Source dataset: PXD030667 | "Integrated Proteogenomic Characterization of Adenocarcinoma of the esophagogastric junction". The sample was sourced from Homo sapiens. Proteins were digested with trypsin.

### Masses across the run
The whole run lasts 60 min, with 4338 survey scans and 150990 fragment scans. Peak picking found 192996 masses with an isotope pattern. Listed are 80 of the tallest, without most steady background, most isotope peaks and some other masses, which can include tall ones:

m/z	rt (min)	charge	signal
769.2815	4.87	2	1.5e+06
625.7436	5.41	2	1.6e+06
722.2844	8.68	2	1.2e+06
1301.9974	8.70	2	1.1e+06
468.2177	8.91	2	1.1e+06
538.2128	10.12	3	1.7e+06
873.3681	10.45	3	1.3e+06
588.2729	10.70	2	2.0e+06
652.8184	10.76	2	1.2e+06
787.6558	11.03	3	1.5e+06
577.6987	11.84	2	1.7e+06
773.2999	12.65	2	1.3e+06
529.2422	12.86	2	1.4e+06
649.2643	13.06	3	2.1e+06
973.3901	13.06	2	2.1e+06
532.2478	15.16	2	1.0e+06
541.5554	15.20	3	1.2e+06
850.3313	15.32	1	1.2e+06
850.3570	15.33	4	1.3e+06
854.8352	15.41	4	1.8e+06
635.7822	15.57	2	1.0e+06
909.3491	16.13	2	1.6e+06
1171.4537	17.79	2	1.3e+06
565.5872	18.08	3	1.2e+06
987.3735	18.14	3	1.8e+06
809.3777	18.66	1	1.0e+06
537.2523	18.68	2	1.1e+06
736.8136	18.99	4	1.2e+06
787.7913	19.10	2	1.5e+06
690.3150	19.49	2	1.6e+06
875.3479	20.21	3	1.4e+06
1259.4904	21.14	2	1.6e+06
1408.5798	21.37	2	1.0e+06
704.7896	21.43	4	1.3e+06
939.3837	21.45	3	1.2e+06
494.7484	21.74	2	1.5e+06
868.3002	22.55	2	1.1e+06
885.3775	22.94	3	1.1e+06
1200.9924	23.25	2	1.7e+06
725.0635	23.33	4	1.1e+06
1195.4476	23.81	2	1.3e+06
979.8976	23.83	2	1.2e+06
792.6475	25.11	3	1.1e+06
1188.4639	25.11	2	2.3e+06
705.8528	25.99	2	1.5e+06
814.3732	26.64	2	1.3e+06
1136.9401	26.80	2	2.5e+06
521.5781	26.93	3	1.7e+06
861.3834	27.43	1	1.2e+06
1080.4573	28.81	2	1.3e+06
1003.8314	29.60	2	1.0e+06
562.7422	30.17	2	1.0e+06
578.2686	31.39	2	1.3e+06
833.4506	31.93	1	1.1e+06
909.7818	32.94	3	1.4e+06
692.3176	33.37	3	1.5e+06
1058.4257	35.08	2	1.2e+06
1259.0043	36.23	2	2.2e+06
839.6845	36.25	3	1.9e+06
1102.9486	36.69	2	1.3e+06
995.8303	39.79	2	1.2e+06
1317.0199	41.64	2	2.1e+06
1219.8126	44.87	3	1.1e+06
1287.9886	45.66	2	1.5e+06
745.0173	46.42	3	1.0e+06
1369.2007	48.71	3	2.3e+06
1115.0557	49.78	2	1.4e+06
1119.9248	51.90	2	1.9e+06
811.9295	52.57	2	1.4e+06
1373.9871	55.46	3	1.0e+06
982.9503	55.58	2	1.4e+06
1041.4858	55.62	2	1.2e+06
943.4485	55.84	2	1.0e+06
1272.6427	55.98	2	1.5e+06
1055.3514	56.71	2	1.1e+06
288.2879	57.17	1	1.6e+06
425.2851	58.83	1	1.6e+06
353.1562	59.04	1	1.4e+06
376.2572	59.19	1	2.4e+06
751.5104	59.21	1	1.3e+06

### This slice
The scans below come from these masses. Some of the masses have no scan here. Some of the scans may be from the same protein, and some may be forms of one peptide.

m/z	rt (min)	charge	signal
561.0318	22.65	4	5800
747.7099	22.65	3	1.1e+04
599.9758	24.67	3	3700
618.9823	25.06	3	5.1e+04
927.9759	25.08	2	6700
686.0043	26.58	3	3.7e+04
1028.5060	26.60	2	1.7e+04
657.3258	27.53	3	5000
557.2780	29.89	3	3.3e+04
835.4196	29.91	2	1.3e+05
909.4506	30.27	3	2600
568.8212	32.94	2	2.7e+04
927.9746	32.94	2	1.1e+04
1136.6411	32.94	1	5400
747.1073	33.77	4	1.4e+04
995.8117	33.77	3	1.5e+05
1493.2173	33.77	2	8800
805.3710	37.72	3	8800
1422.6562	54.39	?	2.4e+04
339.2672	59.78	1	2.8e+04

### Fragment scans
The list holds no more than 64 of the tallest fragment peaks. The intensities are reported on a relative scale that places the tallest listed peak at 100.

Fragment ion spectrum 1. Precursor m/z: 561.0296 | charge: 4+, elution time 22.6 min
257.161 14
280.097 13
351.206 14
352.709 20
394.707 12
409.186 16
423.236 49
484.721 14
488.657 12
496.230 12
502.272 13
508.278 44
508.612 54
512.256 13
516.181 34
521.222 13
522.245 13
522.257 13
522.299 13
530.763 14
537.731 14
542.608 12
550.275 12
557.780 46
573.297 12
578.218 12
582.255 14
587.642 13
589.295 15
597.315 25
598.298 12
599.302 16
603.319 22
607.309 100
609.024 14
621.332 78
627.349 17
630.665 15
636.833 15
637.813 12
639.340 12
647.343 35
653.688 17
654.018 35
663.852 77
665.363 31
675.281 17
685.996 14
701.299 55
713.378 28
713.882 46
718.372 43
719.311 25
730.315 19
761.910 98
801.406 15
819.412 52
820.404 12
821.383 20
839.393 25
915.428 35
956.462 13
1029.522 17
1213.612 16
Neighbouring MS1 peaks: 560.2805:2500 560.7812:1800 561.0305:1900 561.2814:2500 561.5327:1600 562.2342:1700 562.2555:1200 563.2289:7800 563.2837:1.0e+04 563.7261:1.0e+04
First choice: GKPAS[Phospho]PTPVIVASHTANKEEK
Chance of being right: 0.98
Lower-ranked matches: none close
Protein: Coatomer subunit beta' (COPB2, P35606)
Annotation: {"y11^2": 607.31, "y14^2": 761.91, "b7-H3PO4": 621.33, "y12^2": 663.85, "b7-H2O": 701.30, "y14^3+i": 508.61, "y7": 819.41, "b5-H3PO4": 423.24, "y10^2": 557.78, "y13^2+i": 713.88, "y14^3": 508.28, "y6": 718.37, "y5": 647.34, "b9": 915.43, "y13^2": 713.38, "b7": 719.31, "y11": 1213.61, "y7-H2O": 801.41, "y19^3": 686.00, "y9^2": 522.26, "y8": 956.46, "y11-H2O^2": 598.30}

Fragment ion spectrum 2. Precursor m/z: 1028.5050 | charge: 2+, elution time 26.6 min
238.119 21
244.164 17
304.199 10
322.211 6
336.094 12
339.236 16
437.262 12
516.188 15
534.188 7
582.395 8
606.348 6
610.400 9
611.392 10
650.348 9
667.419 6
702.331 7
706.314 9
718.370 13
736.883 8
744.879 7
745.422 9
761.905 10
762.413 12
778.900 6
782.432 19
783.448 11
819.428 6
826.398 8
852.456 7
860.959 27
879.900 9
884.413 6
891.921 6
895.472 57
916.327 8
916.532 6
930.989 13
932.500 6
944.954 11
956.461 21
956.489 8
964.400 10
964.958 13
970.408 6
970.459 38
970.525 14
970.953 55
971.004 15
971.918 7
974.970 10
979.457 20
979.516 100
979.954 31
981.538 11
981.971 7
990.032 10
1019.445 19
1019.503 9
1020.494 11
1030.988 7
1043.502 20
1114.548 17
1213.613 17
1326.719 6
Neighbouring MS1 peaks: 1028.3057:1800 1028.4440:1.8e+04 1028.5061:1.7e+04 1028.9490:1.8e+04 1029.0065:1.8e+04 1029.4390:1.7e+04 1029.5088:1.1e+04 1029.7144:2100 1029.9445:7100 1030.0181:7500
Compared with scan 1, this peptide measures about 185.09 Da lighter. Shared peaks include that scan's y6, y7, y11 and y14^2.
First choice: PAS[Phospho]PTPVIVASHTANKEEK
Chance of being right: 0.99
Lower-ranked matches: none close
Protein: Coatomer subunit beta' (COPB2, P35606)
Annotation: {"parent-H3PO4^2": 979.52, "y17-H3PO4^2": 895.47, "y16^2": 860.96, "b3-H3PO4": 238.12, "y9": 1043.50, "y11": 1213.61, "y10": 1114.55, "b5-H2O": 516.19, "y6": 718.37, "y18-H3PO4^2": 930.99, "y14^2+i": 762.41, "b3": 336.09, "y14^2": 761.91, "parent-H2O^2": 1019.50, "b8-H3PO4": 745.42, "y8": 956.49, "b16^2": 826.40, "y16-NH3^2": 852.46, "b5": 534.19, "y12": 1326.72, "y7": 819.43}

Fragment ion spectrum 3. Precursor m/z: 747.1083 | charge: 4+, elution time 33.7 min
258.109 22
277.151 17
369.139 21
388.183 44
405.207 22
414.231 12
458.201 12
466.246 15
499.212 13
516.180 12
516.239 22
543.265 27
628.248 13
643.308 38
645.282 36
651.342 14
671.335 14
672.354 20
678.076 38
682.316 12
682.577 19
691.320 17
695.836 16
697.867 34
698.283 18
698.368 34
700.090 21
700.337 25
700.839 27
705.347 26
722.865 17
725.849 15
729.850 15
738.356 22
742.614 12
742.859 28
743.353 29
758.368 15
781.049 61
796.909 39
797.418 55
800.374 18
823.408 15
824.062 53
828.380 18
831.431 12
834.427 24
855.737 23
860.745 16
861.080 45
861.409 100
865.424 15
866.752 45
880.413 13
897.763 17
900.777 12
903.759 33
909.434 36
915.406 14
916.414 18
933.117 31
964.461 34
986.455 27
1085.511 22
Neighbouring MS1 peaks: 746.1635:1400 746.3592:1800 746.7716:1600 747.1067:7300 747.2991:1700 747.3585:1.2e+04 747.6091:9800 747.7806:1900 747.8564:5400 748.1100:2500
First choice: STAQQELDGKPAS[Phospho]PTPVIVASHTANKEE
Chance of being right: 0.95
Lower-ranked matches: none close
Protein: Coatomer subunit beta' (COPB2, P35606)
Annotation: {"b25^3+i": 861.41, "y22^3": 781.05, "y15^2+i": 797.42, "y23^3": 824.06, "y24^3": 866.75, "b25^3": 861.08, "b4": 388.18, "y15^2": 796.91, "y18^3": 643.31, "y25^3": 909.43, "b6": 645.28, "y18^2": 964.46, "y13^2+i": 698.37, "y13^2": 697.87, "y26^3": 933.12, "y21^3": 743.35, "parent-NH3^4": 742.86, "y9": 986.46, "y10^2": 543.27, "y26^4+i": 700.34, "y10": 1085.51, "QE internal": 258.11, "b5": 516.24, "y26^4": 700.09, "y7": 828.38, "y6": 691.32, "b7": 758.37, "y8": 915.41, "b5-NH3": 499.21, "b6-NH3": 628.25, "y16^2": 880.41, "y16-H3PO4^2": 831.43, "LDGK internal": 414.23, "parent-H2O^4": 742.61}

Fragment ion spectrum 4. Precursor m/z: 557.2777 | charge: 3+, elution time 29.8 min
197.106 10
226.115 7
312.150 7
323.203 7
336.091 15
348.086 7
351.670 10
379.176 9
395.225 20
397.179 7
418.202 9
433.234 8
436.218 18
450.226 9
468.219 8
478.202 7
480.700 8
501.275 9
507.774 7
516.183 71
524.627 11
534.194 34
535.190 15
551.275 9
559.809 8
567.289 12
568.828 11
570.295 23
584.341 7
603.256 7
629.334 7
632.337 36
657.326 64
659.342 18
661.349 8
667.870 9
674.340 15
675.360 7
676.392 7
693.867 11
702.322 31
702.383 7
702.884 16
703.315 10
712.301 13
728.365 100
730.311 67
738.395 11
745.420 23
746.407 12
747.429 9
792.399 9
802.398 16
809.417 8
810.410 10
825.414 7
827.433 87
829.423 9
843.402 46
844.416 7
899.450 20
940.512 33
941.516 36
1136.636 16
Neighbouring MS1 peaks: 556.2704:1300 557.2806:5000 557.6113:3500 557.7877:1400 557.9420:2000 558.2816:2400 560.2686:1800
Compared with scan 2, this peptide measures about 386.18 Da lighter. Recurring here: scan 2's b3 and b5. Shifted by that mass: that scan's y7 to 433.23 (y4 here), y8 to 570.30 (y5 here), y9 to 657.33 (y6 here), y10 to 728.37 (y7 here), y11 to 827.43 (y8 here).
First choice: PAS[Phospho]PTPVIVASHTANK
Chance of being right: 0.99
Lower-ranked matches: none close
Protein: Coatomer subunit beta' (COPB2, P35606)
Annotation: {"y7": 728.37, "y8": 827.43, "b5-H2O": 516.18, "b7": 730.31, "y6": 657.33, "b8": 843.40, "y9+i": 941.52, "b7-H3PO4": 632.34, "b5": 534.19, "y9": 940.51, "a7": 702.32, "b8-H3PO4": 745.42, "y5": 570.30, "PTPV internal": 395.23, "b5-H3PO4": 436.22, "y11": 1136.64, "b3": 336.09, "b7-H2O": 712.30, "parent-H3PO4^3": 524.63, "y11^2": 568.83, "y8-NH3": 810.41, "y13^2": 667.87, "parent-H2O^3": 551.28, "y8-H2O": 809.42, "y11-H2O^2": 559.81, "y4": 433.23, "y14-H3PO4^2": 702.38, "ASHT internal": 397.18}

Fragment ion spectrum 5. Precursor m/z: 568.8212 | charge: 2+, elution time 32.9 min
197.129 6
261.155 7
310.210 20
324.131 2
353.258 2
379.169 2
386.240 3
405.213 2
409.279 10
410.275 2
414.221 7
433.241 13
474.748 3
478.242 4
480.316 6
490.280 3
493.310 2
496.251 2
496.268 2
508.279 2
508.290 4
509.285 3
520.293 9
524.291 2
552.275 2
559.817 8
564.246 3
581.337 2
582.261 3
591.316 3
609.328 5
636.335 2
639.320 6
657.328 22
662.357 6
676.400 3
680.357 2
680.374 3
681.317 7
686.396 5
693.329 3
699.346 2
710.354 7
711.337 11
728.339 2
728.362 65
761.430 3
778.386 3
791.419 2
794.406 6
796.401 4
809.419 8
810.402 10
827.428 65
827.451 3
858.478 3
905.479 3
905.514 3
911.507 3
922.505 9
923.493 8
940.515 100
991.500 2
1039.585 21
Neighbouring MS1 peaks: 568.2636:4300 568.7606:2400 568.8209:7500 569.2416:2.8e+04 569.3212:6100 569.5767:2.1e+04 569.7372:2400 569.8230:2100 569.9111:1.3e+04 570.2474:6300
Against scan 4, this peptide measures about 533.18 Da lighter. Recurring here: scan 4's y4, y6, y7, y8 and y9. Shifted by that mass: scan 4's b7 to 197.13 (b2 here), b8 to 310.21 (b3 here).
First choice: PVIVASHTANK
Chance of being right: 0.99
Lower-ranked matches: none close
Protein: Coatomer subunit beta' (COPB2, P35606)
Annotation: {"y9": 940.52, "y7": 728.36, "y8": 827.43, "y6": 657.33, "y10": 1039.59, "b3": 310.21, "y4": 433.24, "y7-NH3": 711.34, "b4": 409.28, "y8-NH3": 810.40, "y10^2": 520.29, "y9-H2O": 922.51, "y9-NH3": 923.49, "parent-H2O^2": 559.82, "y8-H2O": 809.42, "y7-H2O": 710.35, "y2": 261.16, "y8^2": 414.22, "b5": 480.32, "y6-H2O": 639.32, "b2": 197.13, "b7-H2O": 686.40, "b9-H2O": 858.48, "y8-H2O^2": 405.21}

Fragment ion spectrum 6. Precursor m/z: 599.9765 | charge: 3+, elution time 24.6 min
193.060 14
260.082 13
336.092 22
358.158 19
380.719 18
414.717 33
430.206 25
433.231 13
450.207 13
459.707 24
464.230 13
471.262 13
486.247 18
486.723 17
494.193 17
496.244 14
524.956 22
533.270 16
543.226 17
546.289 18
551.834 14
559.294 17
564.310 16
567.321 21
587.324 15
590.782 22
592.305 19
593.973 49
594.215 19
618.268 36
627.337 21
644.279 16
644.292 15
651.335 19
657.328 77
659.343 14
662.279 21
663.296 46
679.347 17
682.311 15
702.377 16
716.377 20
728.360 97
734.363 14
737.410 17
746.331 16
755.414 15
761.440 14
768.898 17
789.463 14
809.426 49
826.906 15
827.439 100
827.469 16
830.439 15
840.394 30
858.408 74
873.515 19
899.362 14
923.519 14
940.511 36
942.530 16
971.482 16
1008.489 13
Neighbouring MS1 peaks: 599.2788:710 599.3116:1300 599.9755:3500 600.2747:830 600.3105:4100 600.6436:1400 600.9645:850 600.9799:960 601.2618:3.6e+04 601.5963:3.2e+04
Compared with scan 4, the neutral mass is about 128.10 Da heavier. Recurring here: that scan's y4, y6, y7, y8 and y9. Moved by the same mass: scan 4's b5 to 662.28 (b6 here), b7 to 858.41 (b8 here), b8 to 971.48 (b9 here).
First choice: KPAS[Phospho]PTPVIVASHTANK
Chance of being right: 0.60
Lower-ranked matches: KPASPT[Phospho]PVIVASHTANK - 0.25
The peaks do not settle the modification site.
Protein: Coatomer subunit beta' (COPB2, P35606)
Annotation (best match): {"y8": 827.44, "y7": 728.36, "y6": 657.33, "b8": 858.41, "parent-H2O^3": 593.97, "y8-H2O": 809.43, "y9": 940.51, "b8-H2O": 840.39, "PAS[Phospho] internal": 336.09, "parent-H3PO4^3": 567.32, "b6": 662.28, "b9-H3PO4": 873.52, "b8-H3PO4^2": 380.72, "b9^2": 486.25, "b5-H2O": 543.23, "b6-H3PO4": 564.31, "b6-H2O": 644.28, "y14-H3PO4^2": 702.38, "b9": 971.48, "y16-NH3^2": 826.91, "y13-NH3^2": 659.34, "y4": 433.23}

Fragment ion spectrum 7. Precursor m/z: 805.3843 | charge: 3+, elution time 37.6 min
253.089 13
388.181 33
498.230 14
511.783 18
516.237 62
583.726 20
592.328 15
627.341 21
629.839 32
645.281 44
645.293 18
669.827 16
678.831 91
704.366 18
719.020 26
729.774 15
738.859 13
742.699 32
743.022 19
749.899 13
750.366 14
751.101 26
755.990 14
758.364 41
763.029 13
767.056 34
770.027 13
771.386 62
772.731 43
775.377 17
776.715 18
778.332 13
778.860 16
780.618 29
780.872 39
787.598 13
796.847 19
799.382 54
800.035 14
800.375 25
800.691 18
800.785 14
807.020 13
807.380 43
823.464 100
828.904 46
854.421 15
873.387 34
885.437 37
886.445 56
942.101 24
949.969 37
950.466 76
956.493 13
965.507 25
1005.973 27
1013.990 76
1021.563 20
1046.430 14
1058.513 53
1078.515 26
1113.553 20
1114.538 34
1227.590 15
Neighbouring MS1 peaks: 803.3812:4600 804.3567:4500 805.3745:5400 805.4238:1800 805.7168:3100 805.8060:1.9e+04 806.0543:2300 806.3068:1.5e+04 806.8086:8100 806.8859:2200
Against scan 3, the neutral mass is about 571.27 Da lighter. Shared peaks include that scan's b4, b5, b6 and b7. Shifted by that mass, divided by the ion's charge: that scan's y18^2 to 678.83 (y13^2 here), y25^3 to 719.02 (y20^3 here), y26^3 to 742.70 (y21^3 here).
First choice: STAQQELDGKPAS[Phospho]PTPVIVASHT
Chance of being right: 0.85
Lower-ranked matches: none close
Protein: Coatomer subunit beta' (COPB2, P35606)
Annotation: {"y8": 823.46, "y13^2": 678.83, "y18^2+i": 950.47, "y19^2": 1013.99, "b5": 516.24, "y15^2": 771.39, "parent-H2O^3": 799.38, "b10": 1058.51, "y16^2": 828.90, "b6": 645.28, "parent-H3PO4^3": 772.73, "b7": 758.36, "y18^2": 949.97, "y17^2": 885.44, "b8": 873.39, "b4": 388.18, "y21^3": 742.70, "y13-H3PO4^2": 629.84, "y20^3": 719.02, "y6": 627.34, "y10": 1021.56, "y21^2": 1113.55, "y13-H2O^2": 669.83, "b5-H2O": 498.23}

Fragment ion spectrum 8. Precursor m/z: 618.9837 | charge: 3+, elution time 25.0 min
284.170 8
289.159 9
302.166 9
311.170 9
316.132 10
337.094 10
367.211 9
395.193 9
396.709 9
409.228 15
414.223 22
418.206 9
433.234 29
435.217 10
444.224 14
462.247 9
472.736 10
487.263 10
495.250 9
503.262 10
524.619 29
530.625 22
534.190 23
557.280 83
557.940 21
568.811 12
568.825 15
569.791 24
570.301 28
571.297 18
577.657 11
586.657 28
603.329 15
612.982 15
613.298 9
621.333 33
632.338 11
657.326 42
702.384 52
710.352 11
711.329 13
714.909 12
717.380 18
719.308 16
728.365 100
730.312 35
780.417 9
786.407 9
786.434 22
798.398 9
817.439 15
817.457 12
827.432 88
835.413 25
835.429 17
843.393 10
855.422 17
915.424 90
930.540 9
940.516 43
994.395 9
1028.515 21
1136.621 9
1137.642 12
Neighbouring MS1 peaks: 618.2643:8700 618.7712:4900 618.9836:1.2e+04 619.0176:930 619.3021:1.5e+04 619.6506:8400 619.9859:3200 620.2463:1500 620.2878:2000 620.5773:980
Against scan 4, the neutral mass is about 185.12 Da heavier. Shared peaks include that scan's y4, y5, y6, y7, y8, y9, y11 and y11^2. Shifted by that mass: scan 4's b5 to 719.31 (b7 here), b7 to 915.42 (b9 here), b8 to 1028.52 (b10 here).
First choice: GKPAS[Phospho]PTPVIVASHTANK
Chance of being right: 0.70
Lower-ranked matches: GKPASPT[Phospho]PVIVASHTANK - 0.25
The peaks do not settle the modification site.
Protein: Coatomer subunit beta' (COPB2, P35606)
Annotation (best match): {"y7": 728.37, "b9": 915.42, "y8": 827.43, "y16^3": 557.28, "y14-H3PO4^2": 702.38, "y9": 940.52, "y6": 657.33, "b7-H3PO4": 621.33, "y4": 433.23, "y5": 570.30, "y16^2": 835.41, "PAS[Phospho]PT internal": 534.19, "y16-H3PO4^2": 786.43, "y8^2": 414.22, "b10": 1028.52, "b7": 719.31, "parent-H2O^3": 612.98, "b9-H3PO4^2": 409.23, "y11^2": 568.83, "y7-NH3": 711.33, "b9-H3PO4": 817.46, "y7-H2O": 710.35, "b10-H3PO4": 930.54, "y11": 1136.62, "b7-H3PO4^2": 311.17, "y9-NH3^2": 462.25, "parent-NH3^3": 613.30}

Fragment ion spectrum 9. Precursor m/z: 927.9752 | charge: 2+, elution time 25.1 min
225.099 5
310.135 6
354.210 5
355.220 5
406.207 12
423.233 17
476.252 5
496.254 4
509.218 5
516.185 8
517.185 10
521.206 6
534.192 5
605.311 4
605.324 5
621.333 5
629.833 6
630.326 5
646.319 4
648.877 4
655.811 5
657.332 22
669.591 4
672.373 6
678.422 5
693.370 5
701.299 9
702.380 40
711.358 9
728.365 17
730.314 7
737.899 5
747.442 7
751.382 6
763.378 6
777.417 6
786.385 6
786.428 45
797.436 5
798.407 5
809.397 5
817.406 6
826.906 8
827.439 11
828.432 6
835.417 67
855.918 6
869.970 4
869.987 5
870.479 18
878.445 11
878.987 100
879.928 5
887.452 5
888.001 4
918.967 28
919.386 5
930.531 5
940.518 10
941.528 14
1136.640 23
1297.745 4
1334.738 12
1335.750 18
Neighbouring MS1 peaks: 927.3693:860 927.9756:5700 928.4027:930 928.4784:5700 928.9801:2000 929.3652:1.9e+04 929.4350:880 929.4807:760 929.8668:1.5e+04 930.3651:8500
Against scan 4, the neutral mass is about 185.12 Da heavier. Recurring here: scan 4's y6, y7, y8, y9 and y11. Moved by the same mass: that scan's b3 to 521.21 (b5 here).
First choice: GKPAS[Phospho]PTPVIVASHTANK
Chance of being right: 0.99
Lower-ranked matches: none close
Protein: Coatomer subunit beta' (COPB2, P35606)
Annotation: {"parent-H3PO4^2": 878.99, "y16^2": 835.42, "y16-H3PO4^2": 786.43, "y14-H3PO4^2": 702.38, "parent-H2O^2": 918.97, "y11": 1136.64, "y6": 657.33, "y13+i": 1335.75, "b5-H3PO4": 423.23, "y7": 728.37, "y13": 1334.74, "y8": 827.44, "y9": 940.52, "b7-H2O": 701.30, "y16-NH3^2": 826.91, "y14^2": 751.38, "b5": 521.21, "b4": 354.21, "PAS[Phospho]PT internal": 534.19, "b10-H3PO4": 930.53, "b7-H3PO4": 621.33, "SH internal": 225.10, "y15-H3PO4^2": 737.90}

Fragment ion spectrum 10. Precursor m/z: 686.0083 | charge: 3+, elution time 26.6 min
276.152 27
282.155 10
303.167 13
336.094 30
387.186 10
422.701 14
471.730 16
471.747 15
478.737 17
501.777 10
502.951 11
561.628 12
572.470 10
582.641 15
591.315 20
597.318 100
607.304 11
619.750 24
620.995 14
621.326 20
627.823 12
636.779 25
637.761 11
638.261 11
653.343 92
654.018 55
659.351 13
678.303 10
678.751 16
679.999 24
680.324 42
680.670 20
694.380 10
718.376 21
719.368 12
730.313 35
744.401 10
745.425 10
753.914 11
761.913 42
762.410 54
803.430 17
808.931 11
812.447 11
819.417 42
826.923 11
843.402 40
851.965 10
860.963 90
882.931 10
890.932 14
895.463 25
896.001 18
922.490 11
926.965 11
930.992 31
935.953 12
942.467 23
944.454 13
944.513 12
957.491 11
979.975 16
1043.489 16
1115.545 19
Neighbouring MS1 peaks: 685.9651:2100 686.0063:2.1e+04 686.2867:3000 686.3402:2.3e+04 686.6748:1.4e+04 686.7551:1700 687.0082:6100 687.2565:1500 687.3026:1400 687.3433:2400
The same neutral mass as scan 2, at another charge and at about the same time. Shared peaks include that scan's b3, y6, y7, y14^2 and y16^2.
First choice: PAS[Phospho]PTPVIVASHTANKEEK
Chance of being right: 0.85
Lower-ranked matches: PASPT[Phospho]PVIVASHTANKEEK - 0.15
The peaks do not settle the modification site.
Protein: Coatomer subunit beta' (COPB2, P35606)
Annotation (best match): {"parent-H3PO4^3": 653.34, "y16^2": 860.96, "y14^2+i": 762.41, "y7": 819.42, "parent-NH3^3": 680.32, "y14^2": 761.91, "b8": 843.40, "b7": 730.31, "y18-H3PO4^2": 930.99, "b3": 336.09, "y2": 276.15, "y17-H3PO4^2": 895.46, "parent-H2O^3": 680.00, "b9": 942.47, "y6": 718.38, "y8^2": 478.74, "y15-H2O^2": 803.43, "y18^2": 979.98, "b17^2": 890.93, "y17^2": 944.45, "y17-NH3^2": 935.95, "y11^2": 607.30, "y15^2": 812.45, "y3-H2O": 387.19, "y16-H2O^2": 851.97, "b8-H3PO4": 745.43}

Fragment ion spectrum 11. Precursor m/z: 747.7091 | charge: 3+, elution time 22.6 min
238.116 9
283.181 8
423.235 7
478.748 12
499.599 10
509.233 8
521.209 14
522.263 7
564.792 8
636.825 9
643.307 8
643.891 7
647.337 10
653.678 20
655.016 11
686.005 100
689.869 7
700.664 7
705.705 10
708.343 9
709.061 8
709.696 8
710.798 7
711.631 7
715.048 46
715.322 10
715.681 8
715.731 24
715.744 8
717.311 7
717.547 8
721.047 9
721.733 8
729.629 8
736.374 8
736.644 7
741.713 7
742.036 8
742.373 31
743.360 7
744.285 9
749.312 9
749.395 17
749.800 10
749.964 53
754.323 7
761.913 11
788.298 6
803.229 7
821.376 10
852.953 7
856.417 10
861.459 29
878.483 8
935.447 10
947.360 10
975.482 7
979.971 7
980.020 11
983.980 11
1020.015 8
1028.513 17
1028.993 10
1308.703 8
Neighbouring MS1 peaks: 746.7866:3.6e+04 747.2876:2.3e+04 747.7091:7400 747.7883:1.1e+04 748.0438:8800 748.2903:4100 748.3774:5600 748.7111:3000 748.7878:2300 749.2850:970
First choice: GKPAS[Phospho]PTPVIVASHTANKEEK
Chance of being right: 0.45
Lower-ranked matches: none close
Protein: Coatomer subunit beta' (COPB2, P35606), if the peptide is right
Annotation: {"y19^3": 686.01, "parent-H3PO4^3": 715.05, "b10": 1028.51, "b5": 521.21, "y8^2": 478.75, "y14^2": 761.91, "y5": 647.34, "y17-H2O^2": 935.45, "parent-NH3^3": 742.04, "y12-H2O": 1308.70, "b3": 283.18, "y19-NH3^2": 1020.02, "y9^2": 522.26, "y18^2": 979.97, "b5-H3PO4": 423.24, "parent-H2O^3": 741.71}

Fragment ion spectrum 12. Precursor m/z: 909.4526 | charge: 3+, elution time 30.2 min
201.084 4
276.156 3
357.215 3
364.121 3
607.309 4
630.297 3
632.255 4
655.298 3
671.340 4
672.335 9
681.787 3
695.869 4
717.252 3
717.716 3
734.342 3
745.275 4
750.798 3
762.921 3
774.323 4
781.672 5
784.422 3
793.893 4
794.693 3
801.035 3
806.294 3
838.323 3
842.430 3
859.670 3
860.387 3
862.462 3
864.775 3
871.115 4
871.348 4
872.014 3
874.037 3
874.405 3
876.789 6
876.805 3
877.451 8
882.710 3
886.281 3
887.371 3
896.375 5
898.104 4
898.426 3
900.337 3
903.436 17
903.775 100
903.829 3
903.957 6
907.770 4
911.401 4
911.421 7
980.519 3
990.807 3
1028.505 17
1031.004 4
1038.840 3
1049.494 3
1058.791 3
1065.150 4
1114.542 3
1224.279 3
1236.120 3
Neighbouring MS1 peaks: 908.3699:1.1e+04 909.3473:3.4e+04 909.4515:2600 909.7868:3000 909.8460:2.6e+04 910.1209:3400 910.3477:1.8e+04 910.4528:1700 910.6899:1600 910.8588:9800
First choice: QELDGKPAS[Phospho]PTPVIVASHTANKEEK
Chance of being right: 0.20
Lower-ranked matches: QELDGKPASPT[Phospho]PVIVASHTANKEEK - 0.10
The peaks do not settle the modification site.
Protein: Coatomer subunit beta' (COPB2, P35606), if the peptide is right
Annotation (best match): {"parent-NH3^3": 903.78, "y19^2": 1028.51, "parent-H2O^3": 903.44, "parent-H3PO4^3": 876.79, "y11^2": 607.31, "b6": 671.34, "y2": 276.16, "b16^2": 842.43, "y10": 1114.54}

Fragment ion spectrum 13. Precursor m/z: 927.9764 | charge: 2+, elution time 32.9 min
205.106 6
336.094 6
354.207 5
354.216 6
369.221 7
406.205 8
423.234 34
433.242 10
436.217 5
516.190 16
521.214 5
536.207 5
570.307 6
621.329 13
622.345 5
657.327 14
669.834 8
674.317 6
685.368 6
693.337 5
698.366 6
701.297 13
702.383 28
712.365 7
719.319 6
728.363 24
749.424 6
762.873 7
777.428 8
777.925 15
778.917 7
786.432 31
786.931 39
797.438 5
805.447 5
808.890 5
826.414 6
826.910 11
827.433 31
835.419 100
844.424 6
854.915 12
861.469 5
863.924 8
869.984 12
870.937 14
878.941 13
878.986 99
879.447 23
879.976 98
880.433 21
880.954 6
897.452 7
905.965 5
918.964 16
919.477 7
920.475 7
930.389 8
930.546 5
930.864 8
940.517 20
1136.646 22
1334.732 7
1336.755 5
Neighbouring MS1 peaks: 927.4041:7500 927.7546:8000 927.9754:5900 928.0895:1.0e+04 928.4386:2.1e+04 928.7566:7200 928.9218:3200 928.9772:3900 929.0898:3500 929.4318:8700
The same precursor as scan 9, but 8 min later. The peaks in common include scan 9's b5, y6, y7, y8, y9, y11, y13 and y16^2.
First choice: GKPAS[Phospho]PTPVIVASHTANK
Chance of being right: 0.99
Lower-ranked matches: none close
Protein: Coatomer subunit beta' (COPB2, P35606)
Annotation: {"y16^2": 835.42, "parent-H3PO4^2": 878.99, "y16-H3PO4^2+i": 786.93, "b5-H3PO4": 423.23, "y8": 827.43, "y16-H3PO4^2": 786.43, "y14-H3PO4^2": 702.38, "y7": 728.36, "y11": 1136.65, "y9": 940.52, "parent-H2O^2": 918.96, "y6": 657.33, "b7-H2O": 701.30, "b7-H3PO4": 621.33, "b17^2": 854.92, "y16-NH3^2": 826.91, "y4": 433.24, "y13": 1334.73, "parent-NH3^2": 919.48, "y16-H2O^2": 826.41, "b7": 719.32, "b4": 354.22, "y5": 570.31, "PAS[Phospho] internal": 336.09, "b5": 521.21, "b10-H3PO4": 930.55}

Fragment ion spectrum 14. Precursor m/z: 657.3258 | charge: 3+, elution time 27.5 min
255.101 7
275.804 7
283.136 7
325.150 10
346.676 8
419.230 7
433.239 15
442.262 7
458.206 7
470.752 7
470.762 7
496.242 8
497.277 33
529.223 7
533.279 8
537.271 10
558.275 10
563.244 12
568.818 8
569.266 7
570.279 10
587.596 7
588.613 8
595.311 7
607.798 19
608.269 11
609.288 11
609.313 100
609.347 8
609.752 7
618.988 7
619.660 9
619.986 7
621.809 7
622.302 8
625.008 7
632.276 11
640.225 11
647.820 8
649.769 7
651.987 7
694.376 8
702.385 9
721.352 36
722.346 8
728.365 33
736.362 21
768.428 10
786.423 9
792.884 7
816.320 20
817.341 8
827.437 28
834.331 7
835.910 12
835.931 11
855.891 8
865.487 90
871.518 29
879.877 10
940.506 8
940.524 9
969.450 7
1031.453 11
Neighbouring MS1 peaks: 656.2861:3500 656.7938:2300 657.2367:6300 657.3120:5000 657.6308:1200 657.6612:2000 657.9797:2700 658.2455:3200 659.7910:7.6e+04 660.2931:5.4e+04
Relative to scan 13, the neutral mass is about 115.02 Da heavier. Recurring here: that scan's y4, y7, y8 and y9. Moved by the same mass: that scan's b7 to 834.33 (b8 here).
First choice: DGKPAS[Phospho]PTPVIVASHTANK
Chance of being right: 0.75
Lower-ranked matches: DGKPASPT[Phospho]PVIVASHTANK - 0.15
The peaks do not settle the modification site.
Protein: Coatomer subunit beta' (COPB2, P35606)
Annotation (best match): {"y7": 728.37, "y8": 827.44, "b8-H3PO4": 736.36, "b8-H2O": 816.32, "y4": 433.24, "y16-H3PO4^2": 786.42, "y9": 940.52, "y14-H3PO4^2": 702.39, "y11^2": 568.82, "b3-H2O": 283.14, "y18^3": 618.99, "b12^2": 621.81, "y9^2": 470.76, "b8": 834.33}

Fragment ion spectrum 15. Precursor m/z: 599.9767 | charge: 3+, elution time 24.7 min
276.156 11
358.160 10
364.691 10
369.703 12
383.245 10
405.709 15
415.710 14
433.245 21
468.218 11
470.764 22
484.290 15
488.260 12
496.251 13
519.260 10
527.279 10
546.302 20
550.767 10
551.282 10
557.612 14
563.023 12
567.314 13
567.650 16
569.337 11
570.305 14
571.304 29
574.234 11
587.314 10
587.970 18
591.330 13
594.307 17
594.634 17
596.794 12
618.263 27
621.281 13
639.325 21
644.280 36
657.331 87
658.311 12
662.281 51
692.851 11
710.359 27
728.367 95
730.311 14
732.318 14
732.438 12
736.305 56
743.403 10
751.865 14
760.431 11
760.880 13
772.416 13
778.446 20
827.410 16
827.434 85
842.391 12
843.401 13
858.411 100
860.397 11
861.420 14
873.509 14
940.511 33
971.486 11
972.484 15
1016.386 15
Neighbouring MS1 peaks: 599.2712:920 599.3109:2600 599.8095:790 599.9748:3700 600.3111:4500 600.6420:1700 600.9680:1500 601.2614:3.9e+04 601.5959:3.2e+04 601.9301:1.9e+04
Against scan 9, this peptide measures about 57.03 Da lighter. Shared peaks include scan 9's y6, y7, y8 and y9.
First choice: KPAS[Phospho]PTPVIVASHTANK
Chance of being right: 0.55
Lower-ranked matches: KPASPT[Phospho]PVIVASHTANK - 0.35
The peaks do not settle the modification site.
Protein: Coatomer subunit beta' (COPB2, P35606)
Annotation (best match): {"b8": 858.41, "y7": 728.37, "y6": 657.33, "y8": 827.43, "b6": 662.28, "b6-H2O": 644.28, "y9": 940.51, "b11^2": 571.30, "y7-H2O": 710.36, "y9^2": 470.76, "y4": 433.25, "y6-H2O": 639.33, "parent-NH3^3": 594.31, "parent-H3PO4^3+i": 567.65, "y8-NH3^2": 405.71, "b9-H3PO4": 873.51, "y5": 570.31, "parent-H3PO4^3": 567.31, "b15-NH3^2": 760.88, "b9": 971.49, "b8-H3PO4": 760.43, "b10-NH3^2": 527.28, "y7^2": 364.69}

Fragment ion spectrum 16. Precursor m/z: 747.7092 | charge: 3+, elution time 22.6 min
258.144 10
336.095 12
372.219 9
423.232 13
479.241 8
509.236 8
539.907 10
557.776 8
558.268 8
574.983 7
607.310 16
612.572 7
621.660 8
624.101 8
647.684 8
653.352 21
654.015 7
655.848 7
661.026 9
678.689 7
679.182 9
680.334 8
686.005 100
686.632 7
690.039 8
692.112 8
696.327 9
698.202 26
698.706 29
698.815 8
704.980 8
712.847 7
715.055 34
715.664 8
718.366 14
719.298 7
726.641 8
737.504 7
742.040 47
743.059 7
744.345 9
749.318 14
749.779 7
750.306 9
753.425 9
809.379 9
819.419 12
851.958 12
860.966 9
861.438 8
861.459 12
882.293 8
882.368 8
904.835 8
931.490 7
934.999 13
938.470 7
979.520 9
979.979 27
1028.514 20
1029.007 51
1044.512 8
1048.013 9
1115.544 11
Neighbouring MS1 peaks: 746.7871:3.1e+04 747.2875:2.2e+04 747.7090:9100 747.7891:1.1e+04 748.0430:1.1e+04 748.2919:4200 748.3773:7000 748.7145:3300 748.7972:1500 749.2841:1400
The same neutral mass as scan 1, at another charge and at about the same time. Recurring here: scan 1's y6, y7, y10^2, y11^2 and y19^3.
First choice: GKPAS[Phospho]PTPVIVASHTANKEEK
Chance of being right: 0.75
Lower-ranked matches: GKPASPT[Phospho]PVIVASHTANKEEK - 0.15
The peaks do not settle the modification site.
Protein: Coatomer subunit beta' (COPB2, P35606)
Annotation (best match): {"y19^3": 686.01, "parent-NH3^3": 742.04, "parent-H3PO4^3": 715.06, "y18^2": 979.98, "b10": 1028.51, "y11^2": 607.31, "y6": 718.37, "b5-H3PO4": 423.23, "y7": 819.42, "PAS[Phospho] internal": 336.10, "y16-H2O^2": 851.96, "y2-H2O": 258.14, "y19-H3PO4^2": 979.52, "y16^2": 860.97, "b20^2": 1048.01, "y10^2": 557.78, "y8-H2O": 938.47}

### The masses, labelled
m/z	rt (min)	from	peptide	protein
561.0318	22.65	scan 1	GKPAS[Phospho]PTPVIVASHTANKEEK	COPB2
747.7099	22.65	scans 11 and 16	GKPAS[Phospho]PTPVIVASHTANKEEK (site uncertain)	COPB2
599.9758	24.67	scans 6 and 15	KPAS[Phospho]PTPVIVASHTANK (site uncertain)	COPB2
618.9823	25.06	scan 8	GKPAS[Phospho]PTPVIVASHTANK (site uncertain)	COPB2
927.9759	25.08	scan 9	GKPAS[Phospho]PTPVIVASHTANK	COPB2
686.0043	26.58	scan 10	PAS[Phospho]PTPVIVASHTANKEEK (site uncertain)	COPB2
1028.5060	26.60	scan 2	PAS[Phospho]PTPVIVASHTANKEEK	COPB2
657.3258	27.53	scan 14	DGKPAS[Phospho]PTPVIVASHTANK (site uncertain)	COPB2
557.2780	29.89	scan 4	PAS[Phospho]PTPVIVASHTANK	COPB2
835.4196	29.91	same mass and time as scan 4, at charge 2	PAS[Phospho]PTPVIVASHTANK	COPB2
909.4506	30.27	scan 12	QELDGKPAS[Phospho]PTPVIVASHTANKEEK (only a guess)	COPB2, if the peptide is right
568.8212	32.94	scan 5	PVIVASHTANK	COPB2
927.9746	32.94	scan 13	GKPAS[Phospho]PTPVIVASHTANK	COPB2
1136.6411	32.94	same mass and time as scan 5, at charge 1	PVIVASHTANK	COPB2
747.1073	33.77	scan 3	STAQQELDGKPAS[Phospho]PTPVIVASHTANKEE	COPB2
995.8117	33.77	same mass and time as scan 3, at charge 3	STAQQELDGKPAS[Phospho]PTPVIVASHTANKEE	COPB2
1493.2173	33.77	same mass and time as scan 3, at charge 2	STAQQELDGKPAS[Phospho]PTPVIVASHTANKEE	COPB2
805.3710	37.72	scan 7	STAQQELDGKPAS[Phospho]PTPVIVASHT	COPB2
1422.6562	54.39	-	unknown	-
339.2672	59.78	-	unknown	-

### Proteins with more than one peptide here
- Scans 1, 2, 3, 4, 5, 6, 7, 8, 9, 10, 13, 14, 15 and 16: 9 peptides of Coatomer subunit beta' (COPB2, P35606). These scans cover residues 847-875 of its 906 residues. Scans 11 and 12 may belong here too.